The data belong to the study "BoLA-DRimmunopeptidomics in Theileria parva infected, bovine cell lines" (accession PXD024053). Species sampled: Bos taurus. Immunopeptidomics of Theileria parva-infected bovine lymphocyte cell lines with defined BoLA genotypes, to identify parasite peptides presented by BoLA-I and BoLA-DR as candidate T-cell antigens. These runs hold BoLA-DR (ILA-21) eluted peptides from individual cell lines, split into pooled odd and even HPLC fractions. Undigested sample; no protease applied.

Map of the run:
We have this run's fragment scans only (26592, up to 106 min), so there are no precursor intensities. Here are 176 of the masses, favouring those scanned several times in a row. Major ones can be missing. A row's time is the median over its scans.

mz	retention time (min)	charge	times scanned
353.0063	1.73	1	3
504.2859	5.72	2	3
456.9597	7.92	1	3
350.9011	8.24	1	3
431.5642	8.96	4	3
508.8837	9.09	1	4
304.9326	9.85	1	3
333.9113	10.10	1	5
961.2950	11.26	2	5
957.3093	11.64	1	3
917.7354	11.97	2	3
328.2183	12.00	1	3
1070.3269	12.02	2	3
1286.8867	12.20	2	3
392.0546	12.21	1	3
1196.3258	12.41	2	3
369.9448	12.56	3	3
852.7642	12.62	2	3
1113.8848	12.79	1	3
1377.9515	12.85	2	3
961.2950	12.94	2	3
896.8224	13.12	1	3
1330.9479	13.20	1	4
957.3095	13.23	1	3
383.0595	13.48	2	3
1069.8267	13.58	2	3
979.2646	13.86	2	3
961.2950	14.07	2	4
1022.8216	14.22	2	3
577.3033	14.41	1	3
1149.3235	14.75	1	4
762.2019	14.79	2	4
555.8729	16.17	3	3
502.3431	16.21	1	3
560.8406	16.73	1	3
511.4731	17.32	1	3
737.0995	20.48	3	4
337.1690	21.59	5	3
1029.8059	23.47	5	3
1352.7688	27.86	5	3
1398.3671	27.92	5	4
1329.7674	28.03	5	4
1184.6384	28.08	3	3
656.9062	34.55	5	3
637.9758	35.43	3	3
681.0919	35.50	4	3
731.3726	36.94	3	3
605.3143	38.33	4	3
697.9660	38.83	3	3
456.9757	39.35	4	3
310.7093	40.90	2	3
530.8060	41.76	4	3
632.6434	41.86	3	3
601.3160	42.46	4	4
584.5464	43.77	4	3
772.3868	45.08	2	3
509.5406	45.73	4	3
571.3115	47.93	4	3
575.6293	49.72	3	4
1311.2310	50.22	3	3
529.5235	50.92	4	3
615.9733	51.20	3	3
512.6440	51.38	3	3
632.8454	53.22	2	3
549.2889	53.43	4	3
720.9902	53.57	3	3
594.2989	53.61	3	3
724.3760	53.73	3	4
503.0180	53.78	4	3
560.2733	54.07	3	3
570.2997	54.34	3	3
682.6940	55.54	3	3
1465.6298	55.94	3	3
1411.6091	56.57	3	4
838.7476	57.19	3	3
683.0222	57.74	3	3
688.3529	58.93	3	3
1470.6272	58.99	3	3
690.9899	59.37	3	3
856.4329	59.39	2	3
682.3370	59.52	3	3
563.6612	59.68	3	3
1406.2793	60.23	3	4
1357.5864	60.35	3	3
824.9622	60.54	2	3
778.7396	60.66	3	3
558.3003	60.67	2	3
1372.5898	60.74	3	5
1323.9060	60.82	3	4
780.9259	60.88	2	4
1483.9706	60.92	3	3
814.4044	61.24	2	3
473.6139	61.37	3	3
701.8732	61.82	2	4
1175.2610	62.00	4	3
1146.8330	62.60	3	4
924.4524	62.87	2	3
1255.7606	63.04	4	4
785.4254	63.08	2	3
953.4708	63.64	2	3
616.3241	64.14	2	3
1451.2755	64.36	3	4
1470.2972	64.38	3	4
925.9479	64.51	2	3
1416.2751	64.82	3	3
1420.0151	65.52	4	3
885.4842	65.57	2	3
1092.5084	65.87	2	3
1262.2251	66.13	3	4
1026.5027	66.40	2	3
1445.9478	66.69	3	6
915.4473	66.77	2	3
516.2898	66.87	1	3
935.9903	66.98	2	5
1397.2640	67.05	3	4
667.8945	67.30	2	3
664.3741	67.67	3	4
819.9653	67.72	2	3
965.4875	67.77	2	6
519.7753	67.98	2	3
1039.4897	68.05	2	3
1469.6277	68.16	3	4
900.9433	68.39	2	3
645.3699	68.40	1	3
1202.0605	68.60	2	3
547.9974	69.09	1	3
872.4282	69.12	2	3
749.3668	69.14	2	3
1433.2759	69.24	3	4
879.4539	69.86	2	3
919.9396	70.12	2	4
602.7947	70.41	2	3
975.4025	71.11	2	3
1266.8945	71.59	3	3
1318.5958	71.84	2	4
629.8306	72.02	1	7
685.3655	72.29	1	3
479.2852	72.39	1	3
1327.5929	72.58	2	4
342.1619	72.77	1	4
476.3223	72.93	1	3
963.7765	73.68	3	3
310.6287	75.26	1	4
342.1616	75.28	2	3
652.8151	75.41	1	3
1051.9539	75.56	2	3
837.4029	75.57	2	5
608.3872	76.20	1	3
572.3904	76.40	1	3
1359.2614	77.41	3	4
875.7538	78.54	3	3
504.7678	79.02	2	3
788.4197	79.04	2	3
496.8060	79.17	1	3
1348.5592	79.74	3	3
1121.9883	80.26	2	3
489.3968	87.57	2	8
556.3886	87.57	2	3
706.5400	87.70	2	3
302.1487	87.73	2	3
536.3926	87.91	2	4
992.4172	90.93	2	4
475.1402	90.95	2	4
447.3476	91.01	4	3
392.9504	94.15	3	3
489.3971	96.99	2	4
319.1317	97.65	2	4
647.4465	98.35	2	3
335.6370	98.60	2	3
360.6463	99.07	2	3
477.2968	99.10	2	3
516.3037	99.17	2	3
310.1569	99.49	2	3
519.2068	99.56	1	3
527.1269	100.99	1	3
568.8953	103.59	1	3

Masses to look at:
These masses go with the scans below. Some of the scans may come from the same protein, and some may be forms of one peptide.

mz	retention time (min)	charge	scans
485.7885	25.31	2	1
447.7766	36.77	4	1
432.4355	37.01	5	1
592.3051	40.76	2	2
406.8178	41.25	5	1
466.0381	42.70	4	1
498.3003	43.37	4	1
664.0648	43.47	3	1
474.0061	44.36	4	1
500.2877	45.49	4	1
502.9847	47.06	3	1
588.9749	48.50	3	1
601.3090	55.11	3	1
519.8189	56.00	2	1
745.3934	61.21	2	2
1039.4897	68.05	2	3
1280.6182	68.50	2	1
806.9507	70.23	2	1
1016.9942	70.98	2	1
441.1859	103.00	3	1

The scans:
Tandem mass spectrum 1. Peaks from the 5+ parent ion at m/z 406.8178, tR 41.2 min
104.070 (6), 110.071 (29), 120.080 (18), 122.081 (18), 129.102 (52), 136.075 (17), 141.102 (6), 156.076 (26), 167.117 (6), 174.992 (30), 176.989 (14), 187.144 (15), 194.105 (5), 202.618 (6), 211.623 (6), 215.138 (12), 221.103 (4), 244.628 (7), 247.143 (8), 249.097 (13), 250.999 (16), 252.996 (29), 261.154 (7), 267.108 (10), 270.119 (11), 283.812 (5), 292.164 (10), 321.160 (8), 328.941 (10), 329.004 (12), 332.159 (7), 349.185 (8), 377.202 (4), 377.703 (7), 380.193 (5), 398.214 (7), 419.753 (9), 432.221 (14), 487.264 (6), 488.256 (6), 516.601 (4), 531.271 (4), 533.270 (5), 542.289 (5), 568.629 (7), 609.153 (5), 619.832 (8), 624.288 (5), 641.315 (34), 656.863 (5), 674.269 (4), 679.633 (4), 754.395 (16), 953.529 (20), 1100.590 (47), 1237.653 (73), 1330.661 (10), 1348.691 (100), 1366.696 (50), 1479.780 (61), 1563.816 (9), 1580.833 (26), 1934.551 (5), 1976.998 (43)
Fragment ions: y1 +H (156.076) | y2 +N (270.119) | y3 +K (398.214) | y5 +GW (641.315) | y5^2 (321.160) | y6 +I (754.395) | y6^2 (377.703) | y8 +AK (953.529) | y9 +F (1100.590) | y10 +H (1237.653) | y11 +E (1366.696) | y12 +L (1479.780) | y13 +T (1580.833) | b2 +KY (292.164) | b3 +G (349.185) | y5-NH3 (624.288) | y9-NH3^2 (542.289) | y11-H2O (1348.691) | b3-NH3 (332.159) | b4-H2O (432.221) | b5-H2O (533.270) | internal-TL-CO (187.144) | internal-TL (215.138) | internal-EH-H2O (249.097) | internal-EH (267.108) | internal-LEH (380.193) | immonium H (110.071) | immonium F (120.080) | immonium Y (136.075)
Peptide matches:
1. KYGTTLEHFAKIGWKNH (99%)
Source protein: Sterol carrier protein 2 (SCP2, P07857)

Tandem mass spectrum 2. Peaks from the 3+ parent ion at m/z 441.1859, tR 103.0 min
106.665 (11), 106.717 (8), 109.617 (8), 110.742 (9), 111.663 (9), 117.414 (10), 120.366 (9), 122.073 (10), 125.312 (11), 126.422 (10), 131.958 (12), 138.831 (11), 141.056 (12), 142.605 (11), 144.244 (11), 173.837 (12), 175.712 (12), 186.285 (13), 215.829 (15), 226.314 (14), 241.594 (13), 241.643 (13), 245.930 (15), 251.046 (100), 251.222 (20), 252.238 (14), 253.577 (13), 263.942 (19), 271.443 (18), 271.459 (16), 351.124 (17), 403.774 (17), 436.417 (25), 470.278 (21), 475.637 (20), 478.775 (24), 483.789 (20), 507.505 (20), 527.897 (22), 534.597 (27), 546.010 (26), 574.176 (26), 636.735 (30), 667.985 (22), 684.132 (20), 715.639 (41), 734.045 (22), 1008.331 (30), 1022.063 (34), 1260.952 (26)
Fragment ions: none
Peptide matches: unknown

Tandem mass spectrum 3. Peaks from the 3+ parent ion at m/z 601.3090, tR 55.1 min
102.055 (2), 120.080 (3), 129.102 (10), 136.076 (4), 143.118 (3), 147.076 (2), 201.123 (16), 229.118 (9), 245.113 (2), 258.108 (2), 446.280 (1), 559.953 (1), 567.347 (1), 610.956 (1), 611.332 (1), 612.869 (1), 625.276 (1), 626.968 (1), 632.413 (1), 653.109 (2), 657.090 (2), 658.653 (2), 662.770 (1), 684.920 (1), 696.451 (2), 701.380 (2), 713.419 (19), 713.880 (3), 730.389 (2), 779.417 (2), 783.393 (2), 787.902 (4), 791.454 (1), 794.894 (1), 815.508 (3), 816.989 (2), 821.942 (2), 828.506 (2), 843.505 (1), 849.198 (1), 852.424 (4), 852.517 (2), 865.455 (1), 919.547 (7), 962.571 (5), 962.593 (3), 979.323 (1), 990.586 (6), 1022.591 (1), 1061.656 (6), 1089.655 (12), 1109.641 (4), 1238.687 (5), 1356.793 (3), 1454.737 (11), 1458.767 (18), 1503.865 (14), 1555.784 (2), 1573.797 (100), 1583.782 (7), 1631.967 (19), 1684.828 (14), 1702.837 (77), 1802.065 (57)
Fragment ions: y7 (815.508) | y8 +F (962.571) | y9 +F (1109.641) | y10 +E (1238.687) | y11^2 +Y (701.380) | y12 +G (1458.767) | y13 +D (1573.797) | y14 +E (1702.837) | b2 +VE (229.118) | b13 (1583.782) | y1-H2O (102.055) | y10-NH3^2 (611.332) | y13-H2O (1555.784) | y14-H2O (1684.828) | b13-H2O^2 (783.393) | a2 (201.123) | immonium F (120.080) | immonium Y (136.076)
Peptide matches:
1. VEDGYEFFAKRQLVT (99%)
Source protein: Serine/threonine-protein phosphatase PP1-gamma catalytic subunit (PPP1CC, P61287) (or a close relative)
Probably mixed in: GIKFIRQFVPIKVEQ, charge 3, m/z 601.36; its peaks: y1 (147.076) | y6 (713.419) | b8 (990.586) | b9 (1089.655) | y11 (1356.793) | y12 (1503.865) | y13 (1631.967)

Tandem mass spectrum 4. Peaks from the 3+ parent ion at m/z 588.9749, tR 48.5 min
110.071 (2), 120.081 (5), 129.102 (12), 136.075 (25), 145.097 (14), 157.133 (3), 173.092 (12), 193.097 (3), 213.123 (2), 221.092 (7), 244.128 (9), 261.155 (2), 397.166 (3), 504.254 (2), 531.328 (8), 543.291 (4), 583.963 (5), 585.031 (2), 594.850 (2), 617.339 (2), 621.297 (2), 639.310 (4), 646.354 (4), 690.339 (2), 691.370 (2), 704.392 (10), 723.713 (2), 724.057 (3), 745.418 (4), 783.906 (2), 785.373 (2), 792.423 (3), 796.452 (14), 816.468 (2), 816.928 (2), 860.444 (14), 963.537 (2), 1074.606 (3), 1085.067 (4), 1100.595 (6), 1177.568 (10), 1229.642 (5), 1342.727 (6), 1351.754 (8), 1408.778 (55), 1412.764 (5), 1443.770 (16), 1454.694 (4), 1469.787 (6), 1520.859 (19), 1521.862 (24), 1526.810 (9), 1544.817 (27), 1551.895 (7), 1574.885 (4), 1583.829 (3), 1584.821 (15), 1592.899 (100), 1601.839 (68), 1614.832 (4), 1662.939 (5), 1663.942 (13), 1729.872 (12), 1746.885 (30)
Fragment ions: y2 +KN (261.155) | y4 +GW (504.254) | y5 +I (617.339) | y7 +AK (816.468) | y8 +F (963.537) | y9 +H (1100.595) | y10 +E (1229.642) | y11 +L (1342.727) | y12 +T (1443.770) | y13 +T (1544.817) | y14 +G (1601.839) | b2 +YG (221.092) | b14^2 (816.928) | y2-NH3 (244.128) | y13-H2O (1526.810) | y14-H2O (1583.829) | y14-NH3 (1584.821) | y14-H2O^2 (792.423) | b14-H2O (1614.832) | a2 (193.097) | immonium H (110.071) | immonium F (120.081) | immonium Y (136.075)
Peptide matches:
1. YGTTLEHFAKIGWKN (99%)
Source protein: Sterol carrier protein 2 (SCP2, P07857)

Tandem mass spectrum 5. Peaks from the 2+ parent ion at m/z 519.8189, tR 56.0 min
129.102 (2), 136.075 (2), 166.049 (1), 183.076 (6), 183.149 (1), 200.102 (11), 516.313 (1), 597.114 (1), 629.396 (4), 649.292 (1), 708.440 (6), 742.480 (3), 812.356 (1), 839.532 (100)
Fragment ions: y4 (516.313) | y5 +L (629.396) | y6 +L (742.480) | y7 +P (839.532) | b2 +AQ (200.102) | b2-NH3 (183.076) | internal-PLLREV (708.440)
Peptide matches:
1. AQPLLREVL (95%)
Source protein: Proteasome subunit beta type-4 (PSMB4, Q3T108)

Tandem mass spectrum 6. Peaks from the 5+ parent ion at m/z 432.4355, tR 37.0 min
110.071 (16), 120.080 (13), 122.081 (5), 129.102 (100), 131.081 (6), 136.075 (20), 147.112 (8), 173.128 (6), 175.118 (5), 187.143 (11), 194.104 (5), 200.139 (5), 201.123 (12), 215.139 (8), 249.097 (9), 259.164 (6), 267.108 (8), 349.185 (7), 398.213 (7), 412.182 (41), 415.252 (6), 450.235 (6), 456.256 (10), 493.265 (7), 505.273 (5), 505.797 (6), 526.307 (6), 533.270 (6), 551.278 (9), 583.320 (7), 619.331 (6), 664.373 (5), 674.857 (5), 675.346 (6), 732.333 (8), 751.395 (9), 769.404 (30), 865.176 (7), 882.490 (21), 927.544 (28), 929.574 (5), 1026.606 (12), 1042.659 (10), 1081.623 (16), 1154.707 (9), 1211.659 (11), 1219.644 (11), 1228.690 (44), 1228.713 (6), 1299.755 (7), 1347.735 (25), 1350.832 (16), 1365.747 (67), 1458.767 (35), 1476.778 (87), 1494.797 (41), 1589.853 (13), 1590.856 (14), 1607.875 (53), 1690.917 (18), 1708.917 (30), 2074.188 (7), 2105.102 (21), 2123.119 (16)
Relative to scan 1, the neutral mass is about 128.09 Da heavier. Shared peaks include that scan's b3. Moved by the same mass: scan 1's y2 to 398.213 (y3 here), y3 to 526.307 (y4 here), y5 to 769.404 (y6 here), y6 to 882.490 (y7 here), y8 to 1081.623 (y9 here).
Fragment ions: y1 +K (147.112) | y3 +NH (398.213) | y4 +K (526.307) | y6 +GW (769.404) | y7 +I (882.490) | y8^2 +K (505.797) | y9 +A (1081.623) | y10 +F (1228.690) | y11 +H (1365.747) | y12 +E (1494.797) | y13 +L (1607.875) | y14 +T (1708.917) | b3 +KYG (349.185) | b4 +T (450.235) | b5 +T (551.278) | y1-H2O (129.102) | y10-NH3 (1211.659) | y11-NH3^2 (674.857) | y12-H2O (1476.778) | y13-H2O (1589.853) | y13-NH3 (1590.856) | y14-H2O (1690.917) | b5-H2O (533.270) | internal-TL-CO (187.143) | internal-AK (200.139) | internal-TL (215.139) | internal-EH-H2O (249.097) | internal-EH (267.108) | immonium H (110.071) | immonium F (120.080) | immonium Y (136.075)
Peptide matches:
1. KYGTTLEHFAKIGWKNHK (99%)
Source protein: Sterol carrier protein 2 (SCP2, P07857)

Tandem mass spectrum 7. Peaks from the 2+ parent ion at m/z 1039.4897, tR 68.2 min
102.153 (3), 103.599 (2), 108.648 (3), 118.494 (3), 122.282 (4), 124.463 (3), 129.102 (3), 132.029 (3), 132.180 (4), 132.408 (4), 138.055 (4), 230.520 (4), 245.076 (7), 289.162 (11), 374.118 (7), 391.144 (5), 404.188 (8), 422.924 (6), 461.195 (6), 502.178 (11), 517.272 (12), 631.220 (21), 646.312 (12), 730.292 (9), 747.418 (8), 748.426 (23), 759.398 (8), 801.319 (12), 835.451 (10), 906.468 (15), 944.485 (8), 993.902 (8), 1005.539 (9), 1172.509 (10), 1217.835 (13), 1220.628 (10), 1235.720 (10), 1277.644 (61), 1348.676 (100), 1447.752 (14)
Fragment ions: y2 +NR (289.162) | y3 +D (404.188) | y4 +I (517.272) | y5 +E (646.312) | y6 +L (759.398) | y7 +F (906.468) | y8 +V (1005.539) | y10 +SQ (1220.628) | y11 +G (1277.644) | y12 +A (1348.676) | y13 +V (1447.752) | b2 +DE (245.076) | b3 +E (374.118) | b4 +Q (502.178) | b5 +E (631.220) | b6 +V (730.292) | b7 +A (801.319) | b11 (1172.509)
Peptide matches:
1. DEEQEVAGSQVFLEIDNR (99%)
Source protein: Neurogenic locus notch homolog protein 2 (NOTCH2, F1MPE9)

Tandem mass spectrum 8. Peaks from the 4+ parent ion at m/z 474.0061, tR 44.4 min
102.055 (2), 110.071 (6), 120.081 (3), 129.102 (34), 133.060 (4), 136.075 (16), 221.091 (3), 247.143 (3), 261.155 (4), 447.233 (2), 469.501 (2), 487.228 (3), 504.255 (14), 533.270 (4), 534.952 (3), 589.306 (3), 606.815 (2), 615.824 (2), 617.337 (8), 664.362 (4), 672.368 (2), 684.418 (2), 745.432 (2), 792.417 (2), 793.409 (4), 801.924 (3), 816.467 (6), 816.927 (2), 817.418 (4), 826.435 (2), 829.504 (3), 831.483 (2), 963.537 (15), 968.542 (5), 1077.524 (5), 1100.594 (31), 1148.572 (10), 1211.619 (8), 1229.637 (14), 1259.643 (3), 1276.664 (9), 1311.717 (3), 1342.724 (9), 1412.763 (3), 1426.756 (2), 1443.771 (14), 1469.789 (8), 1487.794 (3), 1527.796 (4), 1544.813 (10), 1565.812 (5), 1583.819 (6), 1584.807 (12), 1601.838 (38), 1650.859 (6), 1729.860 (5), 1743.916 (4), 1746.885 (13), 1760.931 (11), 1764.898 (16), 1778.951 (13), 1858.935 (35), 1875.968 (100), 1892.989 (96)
Compared with scan 4, the neutral mass is about 128.09 Da heavier. The peaks in common include scan 4's y7, y8, y9, y10, y11, y12, y13 and y14.
Fragment ions: y1 +N (133.060) | y2 +K (261.155) | y3 +W (447.233) | y4 +G (504.255) | y5 +I (617.337) | y6 +K (745.432) | y7 +A (816.467) | y8 +F (963.537) | y9 +H (1100.594) | y10 +E (1229.637) | y11 +L (1342.724) | y12 +T (1443.771) | y13 +T (1544.813) | y14 +G (1601.838) | y15 +Y (1764.898) | b6 (664.362) | b7 +E (793.409) | b9 +HF (1077.524) | b10 +A (1148.572) | b11 +K (1276.664) | b14^2 +IGW (816.927) | b15 +K (1760.931) | y4-NH3 (487.228) | y10-H2O (1211.619) | y10-NH3^2 (606.815) | y12-NH3 (1426.756) | y13-NH3 (1527.796) | y14-H2O (1583.819) | y14-NH3 (1584.807) | y14-H2O^2 (792.417) | y15-H2O (1746.885) | b5-H2O (533.270) | b11-NH3 (1259.643) | b15-NH3 (1743.916) | p-H2O^4 (469.501) | p (1892.989) | internal-YG (221.091) | immonium E (102.055) | immonium H (110.071) | immonium F (120.081) | immonium Y (136.075)
Peptide matches:
1. KYGTTLEHFAKIGWKN (99%)
Source protein: Sterol carrier protein 2 (SCP2, P07857)

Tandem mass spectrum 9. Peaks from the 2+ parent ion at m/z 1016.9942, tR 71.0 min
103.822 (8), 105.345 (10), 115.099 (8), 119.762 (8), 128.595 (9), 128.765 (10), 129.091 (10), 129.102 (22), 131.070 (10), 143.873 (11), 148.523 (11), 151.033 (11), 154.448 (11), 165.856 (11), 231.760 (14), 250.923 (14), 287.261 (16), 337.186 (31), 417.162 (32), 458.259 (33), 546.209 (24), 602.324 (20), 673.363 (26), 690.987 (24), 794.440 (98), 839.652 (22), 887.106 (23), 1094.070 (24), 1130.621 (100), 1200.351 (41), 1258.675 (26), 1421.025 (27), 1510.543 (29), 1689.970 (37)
Fragment ions: y5 (458.259) | y9 (794.440) | y13 (1130.621) | y14 +Q (1258.675) | b4 (417.162) | b5 +E (546.209) | internal-PPAA (337.186)
Peptide matches:
1. [Acetyl]-SSEAETQQPPAAPPAAPALSA (90%)
Source protein: Y-box-binding protein 1 (YBX1, P67808)

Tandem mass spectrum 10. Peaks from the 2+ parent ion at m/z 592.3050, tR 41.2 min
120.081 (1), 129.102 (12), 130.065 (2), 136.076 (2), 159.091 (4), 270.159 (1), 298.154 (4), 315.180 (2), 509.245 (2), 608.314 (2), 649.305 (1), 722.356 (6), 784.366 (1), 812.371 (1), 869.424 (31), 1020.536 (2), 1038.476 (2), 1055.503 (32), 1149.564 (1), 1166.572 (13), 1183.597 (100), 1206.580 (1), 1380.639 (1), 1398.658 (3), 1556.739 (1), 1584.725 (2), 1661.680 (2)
Fragment ions: y4 (509.245) | y5 +V (608.314) | y6 +N (722.356) | y7 +F (869.424) | y8 +W (1055.503) | b2 +KW (315.180) | y8-NH3 (1038.476) | b2-NH3 (298.154) | p (1183.597) | immonium F (120.081) | immonium Y (136.076) | immonium W (159.091)
Peptide matches:
1. KWFNVRNGY (99%)
Source protein: Y-box-binding protein 1 (YBX1, P67808)
Probably mixed in: GGGKYWYFKHSSWNG, charge 3, m/z 591.94; its peaks: b6 (649.305) | b7 (812.371) | b12 (1398.658) | b13 (1584.725)

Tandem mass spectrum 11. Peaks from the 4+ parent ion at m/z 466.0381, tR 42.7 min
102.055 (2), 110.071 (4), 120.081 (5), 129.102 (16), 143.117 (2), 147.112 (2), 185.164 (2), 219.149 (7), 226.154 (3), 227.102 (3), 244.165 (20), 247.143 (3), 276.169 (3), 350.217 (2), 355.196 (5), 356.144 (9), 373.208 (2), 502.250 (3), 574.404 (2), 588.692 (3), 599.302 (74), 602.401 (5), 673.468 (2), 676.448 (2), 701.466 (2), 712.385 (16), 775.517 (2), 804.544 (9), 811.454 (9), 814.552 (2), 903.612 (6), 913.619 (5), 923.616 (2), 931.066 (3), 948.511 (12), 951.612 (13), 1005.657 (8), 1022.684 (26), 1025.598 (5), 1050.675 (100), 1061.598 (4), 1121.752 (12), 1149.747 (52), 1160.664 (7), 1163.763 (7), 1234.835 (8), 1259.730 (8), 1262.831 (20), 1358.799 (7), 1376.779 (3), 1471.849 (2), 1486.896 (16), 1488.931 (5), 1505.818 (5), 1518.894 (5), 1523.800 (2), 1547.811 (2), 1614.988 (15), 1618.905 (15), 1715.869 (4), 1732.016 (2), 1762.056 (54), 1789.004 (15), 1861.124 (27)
Fragment ions: y1 +K (147.112) | y2 +P (244.165) | y3 +E (373.208) | y4 +E (502.250) | y5 +P (599.302) | y6 +L (712.385) | y7 +V (811.454) | y8 +H (948.511) | y9 +L (1061.598) | y10 +V (1160.664) | y11 +V (1259.730) | y12 +V (1358.799) | y13 +K (1486.896) | y14 +K (1614.988) | y15 +F (1762.056) | b2 +VF (247.143) | b5 +KKV (602.401) | b6 +V (701.466) | b8 +VL (913.619) | b9 +H (1050.675) | b10 +V (1149.747) | b11 +L (1262.831) | b13 +PE (1488.931) | y1-H2O (129.102) | y2-H2O (226.154) | y3-H2O (355.196) | a2 (219.149) | a5 (574.404) | a9 (1022.684) | a10 (1121.752) | a11 (1234.835) | p^2 (931.066) | p (1861.124) | internal-PE (227.102) | internal-FK (276.169) | internal-VLH (350.217) | internal-PEE (356.144) | immonium E (102.055) | immonium H (110.071) | immonium F (120.081)
Peptide matches:
1. VFKKVVVLHVLPEEPK (99%)
Source protein: Junction adhesion molecule like (JAML, A0AAA9T7J0)
Probably mixed in: AGLLELKIEKTMKEKE, charge 4, m/z 465.77; its peaks: y11 (1376.779) | y12 (1505.818) | y13 (1618.905) | y15 (1789.004)

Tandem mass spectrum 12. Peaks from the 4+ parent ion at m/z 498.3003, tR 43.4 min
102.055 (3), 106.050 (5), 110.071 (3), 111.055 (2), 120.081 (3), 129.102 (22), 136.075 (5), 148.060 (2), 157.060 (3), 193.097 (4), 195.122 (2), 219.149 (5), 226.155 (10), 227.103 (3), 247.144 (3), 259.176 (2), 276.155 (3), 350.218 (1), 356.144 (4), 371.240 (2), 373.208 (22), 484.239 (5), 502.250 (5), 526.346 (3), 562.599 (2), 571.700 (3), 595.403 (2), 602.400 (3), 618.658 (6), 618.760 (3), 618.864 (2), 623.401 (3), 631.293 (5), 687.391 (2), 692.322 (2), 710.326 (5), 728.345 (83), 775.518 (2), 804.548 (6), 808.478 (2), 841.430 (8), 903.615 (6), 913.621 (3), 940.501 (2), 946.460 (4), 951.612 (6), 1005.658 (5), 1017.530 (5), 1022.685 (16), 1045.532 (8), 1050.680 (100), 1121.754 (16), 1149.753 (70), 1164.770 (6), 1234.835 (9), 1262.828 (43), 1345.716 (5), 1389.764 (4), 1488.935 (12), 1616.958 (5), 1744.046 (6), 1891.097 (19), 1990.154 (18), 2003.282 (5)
Compared with scan 11, this peptide measures about 129.05 Da heavier. Shared peaks include scan 11's b2, b5, b8, b9, b10, b11 and b13. Moved by the same mass: that scan's y1 to 276.155 (y2 here), y2 to 373.208 (y3 here), y3 to 502.250 (y4 here), y4 to 631.293 (y5 here), y5 to 728.345 (y6 here).
Fragment ions: y1 +E (148.060) | y2 +K (276.155) | y3 +P (373.208) | y4 +E (502.250) | y5 +E (631.293) | y6 +P (728.345) | y7 +L (841.430) | y8 +V (940.501) | y14^2 (808.478) | y15 +K (1744.046) | y16 +F (1891.097) | b2 +VF (247.144) | b5 +KKV (602.400) | b8 +VVL (913.621) | b9 +H (1050.680) | b10 +V (1149.753) | b11 +L (1262.828) | b13 +PE (1488.935) | y4-H2O (484.239) | b11-NH3^2 (623.401) | a2 (219.149) | a9 (1022.685) | a10 (1121.754) | a11 (1234.835) | internal-PK (226.155) | internal-PE (227.103) | internal-VLH (350.218) | internal-PEE (356.144) | immonium E (102.055) | immonium H (110.071) | immonium F (120.081)
Peptide matches:
1. VFKKVVVLHVLPEEPKE (99%)
Source protein: Junction adhesion molecule like (JAML, A0AAA9T7J0)

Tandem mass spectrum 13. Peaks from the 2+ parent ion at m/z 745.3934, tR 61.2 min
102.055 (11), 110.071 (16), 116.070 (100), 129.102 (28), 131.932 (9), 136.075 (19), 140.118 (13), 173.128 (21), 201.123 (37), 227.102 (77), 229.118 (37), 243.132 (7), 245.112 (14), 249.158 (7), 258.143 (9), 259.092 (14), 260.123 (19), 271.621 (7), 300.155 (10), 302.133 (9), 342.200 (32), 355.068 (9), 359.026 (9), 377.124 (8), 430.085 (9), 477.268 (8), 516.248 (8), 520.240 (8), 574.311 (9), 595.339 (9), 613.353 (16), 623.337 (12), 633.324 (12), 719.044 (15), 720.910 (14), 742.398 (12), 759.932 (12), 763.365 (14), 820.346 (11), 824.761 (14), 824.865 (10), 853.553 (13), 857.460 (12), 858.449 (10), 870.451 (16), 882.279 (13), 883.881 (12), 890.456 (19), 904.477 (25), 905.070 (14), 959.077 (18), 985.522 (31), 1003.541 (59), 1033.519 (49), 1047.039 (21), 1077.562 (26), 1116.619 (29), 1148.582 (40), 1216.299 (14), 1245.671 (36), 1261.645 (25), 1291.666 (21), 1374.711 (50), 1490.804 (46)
Fragment ions: y1 +P (116.070) | y2 +E (245.112) | y7 (857.460) | y8 +Q (985.522) | y9 +Y (1148.582) | b2 +LD (229.118) | b3 +I (342.200) | b5 +YQ (633.324) | b7 +EK (890.456) | b8 +I (1003.541) | b9 +L (1116.619) | b10 +E (1245.671) | b10^2 (623.337) | b11 +E (1374.711) | y2-H2O (227.102) | a2 (201.123) | internal-LE (243.132) | internal-EK (258.143) | internal-EE (259.092) | internal-DIYQ (520.240) | immonium E (102.055) | immonium Y (136.075)
Peptide matches:
1. LDIYQEKILEEP (99%)
Source protein: E3 ubiquitin-protein ligase RNF213 (LOC509283, A0A3Q1LV49)

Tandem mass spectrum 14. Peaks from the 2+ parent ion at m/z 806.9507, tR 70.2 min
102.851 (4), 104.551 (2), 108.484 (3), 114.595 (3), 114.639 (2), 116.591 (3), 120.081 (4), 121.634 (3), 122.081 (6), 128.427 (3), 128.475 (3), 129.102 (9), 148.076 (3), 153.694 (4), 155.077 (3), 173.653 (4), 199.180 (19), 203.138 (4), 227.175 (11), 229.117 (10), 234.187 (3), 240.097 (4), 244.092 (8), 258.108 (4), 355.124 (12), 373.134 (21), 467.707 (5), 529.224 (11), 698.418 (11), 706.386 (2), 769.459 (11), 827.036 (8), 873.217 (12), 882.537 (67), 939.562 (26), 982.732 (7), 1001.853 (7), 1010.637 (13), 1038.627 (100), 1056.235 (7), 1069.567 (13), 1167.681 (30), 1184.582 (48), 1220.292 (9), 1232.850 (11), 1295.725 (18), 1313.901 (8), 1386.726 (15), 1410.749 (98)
Fragment ions: y2 +LA (203.138) | y13 (1386.726) | b2 +LI (227.175) | b6 (698.418) | b7 +A (769.459) | b8 +L (882.537) | b9 +G (939.562) | b10 +V (1038.627) | b11 +E (1167.681) | b12 +Q (1295.725) | b13 +D (1410.749) | a2 (199.180) | a10 (1010.637) | internal-ID (229.117) | internal-EQ-H2O (240.097) | internal-QD (244.092) | internal-EQ (258.108) | internal-EQD-H2O (355.124) | internal-EQD (373.134)
Peptide matches:
1. LIDSLRALGVEQDLA (99%)
Source protein: Interferon-induced GTP-binding protein Mx2 (MX2, Q9BDI7)

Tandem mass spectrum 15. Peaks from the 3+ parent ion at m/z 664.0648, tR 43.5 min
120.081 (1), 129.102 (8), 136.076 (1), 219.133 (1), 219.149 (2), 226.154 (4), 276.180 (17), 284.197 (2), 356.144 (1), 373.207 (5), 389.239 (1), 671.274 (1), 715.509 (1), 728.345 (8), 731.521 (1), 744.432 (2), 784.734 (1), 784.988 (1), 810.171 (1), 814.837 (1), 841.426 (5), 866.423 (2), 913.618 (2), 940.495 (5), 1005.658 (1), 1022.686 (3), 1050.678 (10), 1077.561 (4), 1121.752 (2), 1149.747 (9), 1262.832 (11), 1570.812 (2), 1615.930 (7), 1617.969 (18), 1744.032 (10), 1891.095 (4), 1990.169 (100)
Same neutral mass as scan 12, at another charge and at about the same time. Shared peaks include scan 12's b10, b11, y3, y6, y7, y8, y15 and y16.
Fragment ions: y3 +PKE (373.207) | y6 +PEE (728.345) | y7 +L (841.426) | y8 +V (940.495) | y9 +H (1077.561) | y13^2 (744.432) | y14 +K (1615.930) | y15 +K (1744.032) | y16 +F (1891.095) | b8 (913.618) | b9 +H (1050.678) | b10 +V (1149.747) | b11 +L (1262.832) | b14 +PEE (1617.969) | a2 (219.149) | a9 (1022.686) | a10 (1121.752) | p (1990.169) | internal-PK (226.154) | internal-PEE (356.144) | immonium F (120.081)
Peptide matches:
1. VFKKVVVLHVLPEEPKE (99%)
Source protein: Junction adhesion molecule like (JAML, A0AAA9T7J0)

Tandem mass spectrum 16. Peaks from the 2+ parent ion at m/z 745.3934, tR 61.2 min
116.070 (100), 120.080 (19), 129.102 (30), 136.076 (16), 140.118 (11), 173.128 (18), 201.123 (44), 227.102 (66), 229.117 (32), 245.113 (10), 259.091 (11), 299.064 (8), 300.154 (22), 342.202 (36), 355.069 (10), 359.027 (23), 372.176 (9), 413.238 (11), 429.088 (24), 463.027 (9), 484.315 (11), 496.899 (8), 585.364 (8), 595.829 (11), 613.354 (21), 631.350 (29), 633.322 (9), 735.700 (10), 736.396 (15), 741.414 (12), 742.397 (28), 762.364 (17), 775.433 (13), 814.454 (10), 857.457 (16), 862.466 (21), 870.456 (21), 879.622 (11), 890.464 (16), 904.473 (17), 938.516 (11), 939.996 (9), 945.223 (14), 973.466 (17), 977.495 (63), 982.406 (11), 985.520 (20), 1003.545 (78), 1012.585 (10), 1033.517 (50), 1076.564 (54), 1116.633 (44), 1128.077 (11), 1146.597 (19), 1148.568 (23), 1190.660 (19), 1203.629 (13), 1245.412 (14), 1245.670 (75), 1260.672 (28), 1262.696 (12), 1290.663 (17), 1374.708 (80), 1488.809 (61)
Same precursor as scan 13 and at about the same time. Recurring here: that scan's b9, b10, b11, y1, y2, y7, y8 and y9.
Fragment ions: y1 +P (116.070) | y2 +E (245.113) | y7 (857.457) | y8 +Q (985.520) | y9 +Y (1148.568) | b2 +LD (229.117) | b3 +I (342.202) | b5 +YQ (633.322) | b6 +E (762.364) | b7 +K (890.464) | b8 +I (1003.545) | b9 +L (1116.633) | b10 +E (1245.670) | b11 +E (1374.708) | y2-H2O (227.102) | a2 (201.123) | a7 (862.466) | internal-EE (259.091) | internal-LEE (372.176) | internal-EKIL (484.315) | immonium Y (136.076)
Peptide matches:
1. LDIYQEKILEEP (99%)
Source protein: E3 ubiquitin-protein ligase RNF213 (LOC509283, A0A3Q1LV49)

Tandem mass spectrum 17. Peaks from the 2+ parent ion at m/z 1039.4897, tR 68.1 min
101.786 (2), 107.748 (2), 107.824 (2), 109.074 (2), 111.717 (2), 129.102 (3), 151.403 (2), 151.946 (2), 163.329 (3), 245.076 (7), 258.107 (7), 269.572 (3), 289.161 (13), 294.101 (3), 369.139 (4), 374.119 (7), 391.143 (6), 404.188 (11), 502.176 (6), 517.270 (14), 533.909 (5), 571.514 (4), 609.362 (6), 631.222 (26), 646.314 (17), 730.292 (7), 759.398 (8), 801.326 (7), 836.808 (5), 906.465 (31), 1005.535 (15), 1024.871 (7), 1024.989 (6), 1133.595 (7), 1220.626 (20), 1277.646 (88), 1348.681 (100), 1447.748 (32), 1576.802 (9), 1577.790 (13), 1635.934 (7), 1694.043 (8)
Same precursor as scan 7 and at about the same time. Shared peaks include that scan's y5, y6, y7, y8, y10, y11, y12 and y13.
Fragment ions: y2 +NR (289.161) | y3 +D (404.188) | y4 +I (517.270) | y5 +E (646.314) | y6 +L (759.398) | y7 +F (906.465) | y8 +V (1005.535) | y9 +Q (1133.595) | y10 +S (1220.626) | y11 +G (1277.646) | y12 +A (1348.681) | y13 +V (1447.748) | y14 +E (1576.802) | b2 +DE (245.076) | b3 +E (374.119) | b4 +Q (502.176) | b5 +E (631.222) | b6 +V (730.292) | b7 +A (801.326) | internal-EQ (258.107)
Peptide matches:
1. DEEQEVAGSQVFLEIDNR (99%)
Source protein: Neurogenic locus notch homolog protein 2 (NOTCH2, F1MPE9)

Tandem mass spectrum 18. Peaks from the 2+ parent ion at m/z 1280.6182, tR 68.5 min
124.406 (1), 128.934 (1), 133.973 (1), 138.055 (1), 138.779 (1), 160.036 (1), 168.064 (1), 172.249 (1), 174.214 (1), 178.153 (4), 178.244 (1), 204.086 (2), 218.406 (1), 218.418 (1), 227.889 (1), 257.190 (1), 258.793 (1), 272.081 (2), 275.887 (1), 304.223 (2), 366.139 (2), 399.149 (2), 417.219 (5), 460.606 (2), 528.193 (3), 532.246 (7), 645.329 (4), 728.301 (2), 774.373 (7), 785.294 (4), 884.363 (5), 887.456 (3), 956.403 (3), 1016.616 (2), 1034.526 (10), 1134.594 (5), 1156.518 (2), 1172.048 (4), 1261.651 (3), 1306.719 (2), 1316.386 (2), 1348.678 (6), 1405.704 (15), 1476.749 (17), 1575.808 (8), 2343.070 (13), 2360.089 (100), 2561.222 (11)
Fragment ions: y3 +NRQ (417.219) | y4 +D (532.246) | y5 +I (645.329) | y6 +E (774.373) | y7 +L (887.456) | y8 +F (1034.526) | y10 +QV (1261.651) | y11 +S (1348.678) | y12 +G (1405.704) | y13 +A (1476.749) | y14 +V (1575.808) | y21 (2360.089) | b7 (728.301) | y21-NH3 (2343.070) | y21-NH3^2 (1172.048) | internal-PGDE (399.149) | internal-PGDEE (528.193)
Peptide matches:
1. SLPGDEEQEVAGSQVFLEIDNRQ (99%)
Source protein: Neurogenic locus notch homolog protein 2 (NOTCH2, F1MPE9)

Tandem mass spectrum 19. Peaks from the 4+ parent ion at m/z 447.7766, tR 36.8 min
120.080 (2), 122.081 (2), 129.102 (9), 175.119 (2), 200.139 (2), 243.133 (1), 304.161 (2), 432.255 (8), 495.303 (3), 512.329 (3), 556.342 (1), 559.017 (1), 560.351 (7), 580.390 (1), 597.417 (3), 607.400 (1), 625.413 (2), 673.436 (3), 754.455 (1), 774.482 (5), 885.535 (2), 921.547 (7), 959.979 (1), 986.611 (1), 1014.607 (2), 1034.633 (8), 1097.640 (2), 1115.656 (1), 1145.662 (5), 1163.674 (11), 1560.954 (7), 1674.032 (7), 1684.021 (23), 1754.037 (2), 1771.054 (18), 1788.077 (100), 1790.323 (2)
Fragment ions: y1 +R (175.119) | y2 +E (304.161) | y3 +K (432.255) | y4 +K (560.351) | y5 +L (673.436) | y6 +T (774.482) | y7 +F (921.547) | y8 +L (1034.633) | y9 +E (1163.674) | y12 +RKI (1560.954) | y13 +L (1674.032) | b4 (512.329) | b5 +I (625.413) | b6 +E (754.455) | b8 +LF (1014.607) | b9 +T (1115.656) | y9-H2O (1145.662) | b4-NH3 (495.303) | b5-H2O (607.400) | b9-H2O (1097.640) | a2 (200.139) | a5 (597.417) | a8 (986.611) | p (1788.077) | immonium F (120.080)
Peptide matches:
1. NLRKIELFTLKKER (99%)
Source protein: E3 ubiquitin-protein ligase RNF213 (LOC509283, A0A3Q1LV49)

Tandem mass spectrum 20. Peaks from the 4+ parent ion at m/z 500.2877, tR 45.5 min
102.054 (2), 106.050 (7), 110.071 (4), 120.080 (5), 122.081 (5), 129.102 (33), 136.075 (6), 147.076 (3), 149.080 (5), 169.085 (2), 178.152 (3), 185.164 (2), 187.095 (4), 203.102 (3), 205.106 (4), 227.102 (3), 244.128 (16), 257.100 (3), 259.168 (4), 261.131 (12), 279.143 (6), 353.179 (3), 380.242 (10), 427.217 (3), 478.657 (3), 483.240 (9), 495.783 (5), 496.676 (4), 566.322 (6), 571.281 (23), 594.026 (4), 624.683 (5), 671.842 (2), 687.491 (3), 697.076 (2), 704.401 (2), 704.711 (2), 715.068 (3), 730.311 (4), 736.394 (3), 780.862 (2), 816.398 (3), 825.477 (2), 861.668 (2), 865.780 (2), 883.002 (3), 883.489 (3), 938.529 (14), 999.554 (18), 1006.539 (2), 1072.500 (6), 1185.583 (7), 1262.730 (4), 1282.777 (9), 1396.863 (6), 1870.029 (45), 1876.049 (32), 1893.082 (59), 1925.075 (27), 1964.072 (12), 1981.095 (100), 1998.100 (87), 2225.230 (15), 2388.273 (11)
Fragment ions: y1 +S (106.050) | y6 (736.394) | y15 (1870.029) | b2 +KD (244.128) | b8 (1006.539) | b10 +KK (1262.730) | b15 (1893.082) | b2-NH3 (227.102) | b3-H2O^2 (187.095) | b15-NH3 (1876.049) | b15-NH3^2 (938.529) | p-H2O^4 (495.783) | immonium F (120.080)
Peptide matches:
1. KDFQFRALKKVRIFDS (90%)
Source protein: Nuclear pore complex protein Nup214 (NUP214, F1MH31)
Probably mixed in: GRLEDTKLIKGVIVDKDFSHPQ, charge 5, m/z 499.88; its peaks: y1 (147.076) | b5 (571.281) | y6 (730.311) | y9 (1072.500) | y10 (1185.583) | y17 (1925.075)

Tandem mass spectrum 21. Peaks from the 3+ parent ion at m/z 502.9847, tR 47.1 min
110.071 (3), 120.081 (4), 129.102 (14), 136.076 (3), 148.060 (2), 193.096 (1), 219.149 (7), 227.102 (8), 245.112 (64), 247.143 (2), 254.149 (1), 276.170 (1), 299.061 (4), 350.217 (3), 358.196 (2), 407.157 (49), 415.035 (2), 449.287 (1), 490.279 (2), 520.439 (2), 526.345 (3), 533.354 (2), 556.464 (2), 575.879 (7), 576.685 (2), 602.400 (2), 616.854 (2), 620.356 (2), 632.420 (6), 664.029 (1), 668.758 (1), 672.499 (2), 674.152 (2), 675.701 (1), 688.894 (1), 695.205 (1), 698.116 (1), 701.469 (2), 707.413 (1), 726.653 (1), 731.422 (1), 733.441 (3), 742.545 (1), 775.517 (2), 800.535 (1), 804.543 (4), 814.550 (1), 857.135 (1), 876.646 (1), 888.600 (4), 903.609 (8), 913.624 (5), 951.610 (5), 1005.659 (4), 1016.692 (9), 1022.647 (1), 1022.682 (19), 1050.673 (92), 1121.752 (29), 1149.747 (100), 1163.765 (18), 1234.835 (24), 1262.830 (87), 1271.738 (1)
Against scan 11, this peptide measures about 354.19 Da lighter. The peaks in common include scan 11's b2, b5, b6, b8, b9, b10 and b11. Shifted by that mass: that scan's y4 to 148.060 (y1 here), y5 to 245.112 (y2 here), y6 to 358.196 (y3 here), y9 to 707.413 (y6 here).
Fragment ions: y1 +E (148.060) | y2 +P (245.112) | y3 +L (358.196) | y6 +LHV (707.413) | b2 +VF (247.143) | b5 +KKV (602.400) | b6 +V (701.469) | b7 +V (800.535) | b8 +L (913.624) | b9 +H (1050.673) | b10 +V (1149.747) | b11 +L (1262.830) | y2-H2O (227.102) | a2 (219.149) | a9 (1022.682) | a10 (1121.752) | a11 (1234.835) | internal-FK (276.170) | internal-VLH (350.217) | internal-VVLH (449.287) | immonium H (110.071) | immonium F (120.081)
Peptide matches:
1. VFKKVVVLHVLPE (99%)
Source protein: Junction adhesion molecule like (JAML, A0AAA9T7J0)

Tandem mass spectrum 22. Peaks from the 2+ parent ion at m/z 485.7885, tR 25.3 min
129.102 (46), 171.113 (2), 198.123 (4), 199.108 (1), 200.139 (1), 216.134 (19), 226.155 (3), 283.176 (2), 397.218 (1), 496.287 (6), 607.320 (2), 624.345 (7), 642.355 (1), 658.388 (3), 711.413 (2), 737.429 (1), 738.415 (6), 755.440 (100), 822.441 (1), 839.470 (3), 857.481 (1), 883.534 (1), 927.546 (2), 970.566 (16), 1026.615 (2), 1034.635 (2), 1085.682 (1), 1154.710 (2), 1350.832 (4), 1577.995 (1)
Fragment ions: y6 (658.388) | y7 +P (755.440) | y8 +K (883.534) | b2 +SK (216.134) | b7 (711.413) | b8 +Q (839.470) | y7-NH3 (738.415) | b2-H2O (198.123) | b2-NH3 (199.108) | b8-NH3 (822.441) | p (970.566) | internal-KP (226.155) | internal-KPG (283.176) | internal-PGKN (397.218) | internal-PGKNV (496.287) | internal-PGKNVQ (624.345)
Peptide matches:
1. SKPGKNVQL (98%)
Source protein: Serine/threonine-protein phosphatase PP1-gamma catalytic subunit (PPP1CC, P61287)

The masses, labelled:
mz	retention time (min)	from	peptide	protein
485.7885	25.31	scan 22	SKPGKNVQL	PPP1CC
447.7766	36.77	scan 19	NLRKIELFTLKKER	E3 ubiquitin-protein ligase RNF213 (A0A3Q1LV49)
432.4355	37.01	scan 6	KYGTTLEHFAKIGWKNHK	SCP2
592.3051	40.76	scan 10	KWFNVRNGY	YBX1
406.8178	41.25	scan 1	KYGTTLEHFAKIGWKNH	SCP2
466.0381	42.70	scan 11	VFKKVVVLHVLPEEPK	JAML
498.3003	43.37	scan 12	VFKKVVVLHVLPEEPKE	JAML
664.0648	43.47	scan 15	VFKKVVVLHVLPEEPKE	JAML
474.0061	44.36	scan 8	KYGTTLEHFAKIGWKN	SCP2
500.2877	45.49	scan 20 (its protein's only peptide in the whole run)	KDFQFRALKKVRIFDS	NUP214 (rests on one peptide)
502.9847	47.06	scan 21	VFKKVVVLHVLPE	JAML
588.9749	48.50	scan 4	YGTTLEHFAKIGWKN	SCP2
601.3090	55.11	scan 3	VEDGYEFFAKRQLVT	PPP1CC (or a close relative)
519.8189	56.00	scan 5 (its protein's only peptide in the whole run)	AQPLLREVL	PSMB4 (rests on one peptide)
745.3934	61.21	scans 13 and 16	LDIYQEKILEEP	E3 ubiquitin-protein ligase RNF213 (A0A3Q1LV49)
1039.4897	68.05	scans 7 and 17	DEEQEVAGSQVFLEIDNR	NOTCH2
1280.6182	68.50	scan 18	SLPGDEEQEVAGSQVFLEIDNRQ	NOTCH2
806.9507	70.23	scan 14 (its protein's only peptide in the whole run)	LIDSLRALGVEQDLA	MX2 (rests on one peptide)
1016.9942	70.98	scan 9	[Acetyl]-SSEAETQQPPAAPPAAPALSA	YBX1
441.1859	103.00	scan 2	unknown	-

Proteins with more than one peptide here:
- Scans 1, 4, 6 and 8: 4 peptides of Sterol carrier protein 2 (SCP2, P07857). These scans cover residues 172-189 of its 543 residues.
- Scans 3 and 22: 2 peptides of Serine/threonine-protein phosphatase PP1-gamma catalytic subunit (PPP1CC, P61287). These scans cover residues 22-30 and 251-265 of its 323 residues. 1 of the peptides could also come from a close relative.
- Scans 7, 17 and 18: 2 peptides of Neurogenic locus notch homolog protein 2 (NOTCH2, F1MPE9). These scans cover residues 1609-1631 of its 2471 residues.
- Scans 9 and 10: 2 peptides of Y-box-binding protein 1 (YBX1, P67808). These scans cover residues 2-22 and 64-72 of its 324 residues.
- Scans 11, 12, 15 and 21: 3 peptides of Junction adhesion molecule like (JAML, A0AAA9T7J0). These scans cover residues 152-168 of its 410 residues.
- Scans 13, 16 and 19: 2 peptides of E3 ubiquitin-protein ligase RNF213 (LOC509283, A0A3Q1LV49). These scans cover residues 875-886 and 1195-1208 of its 5229 residues.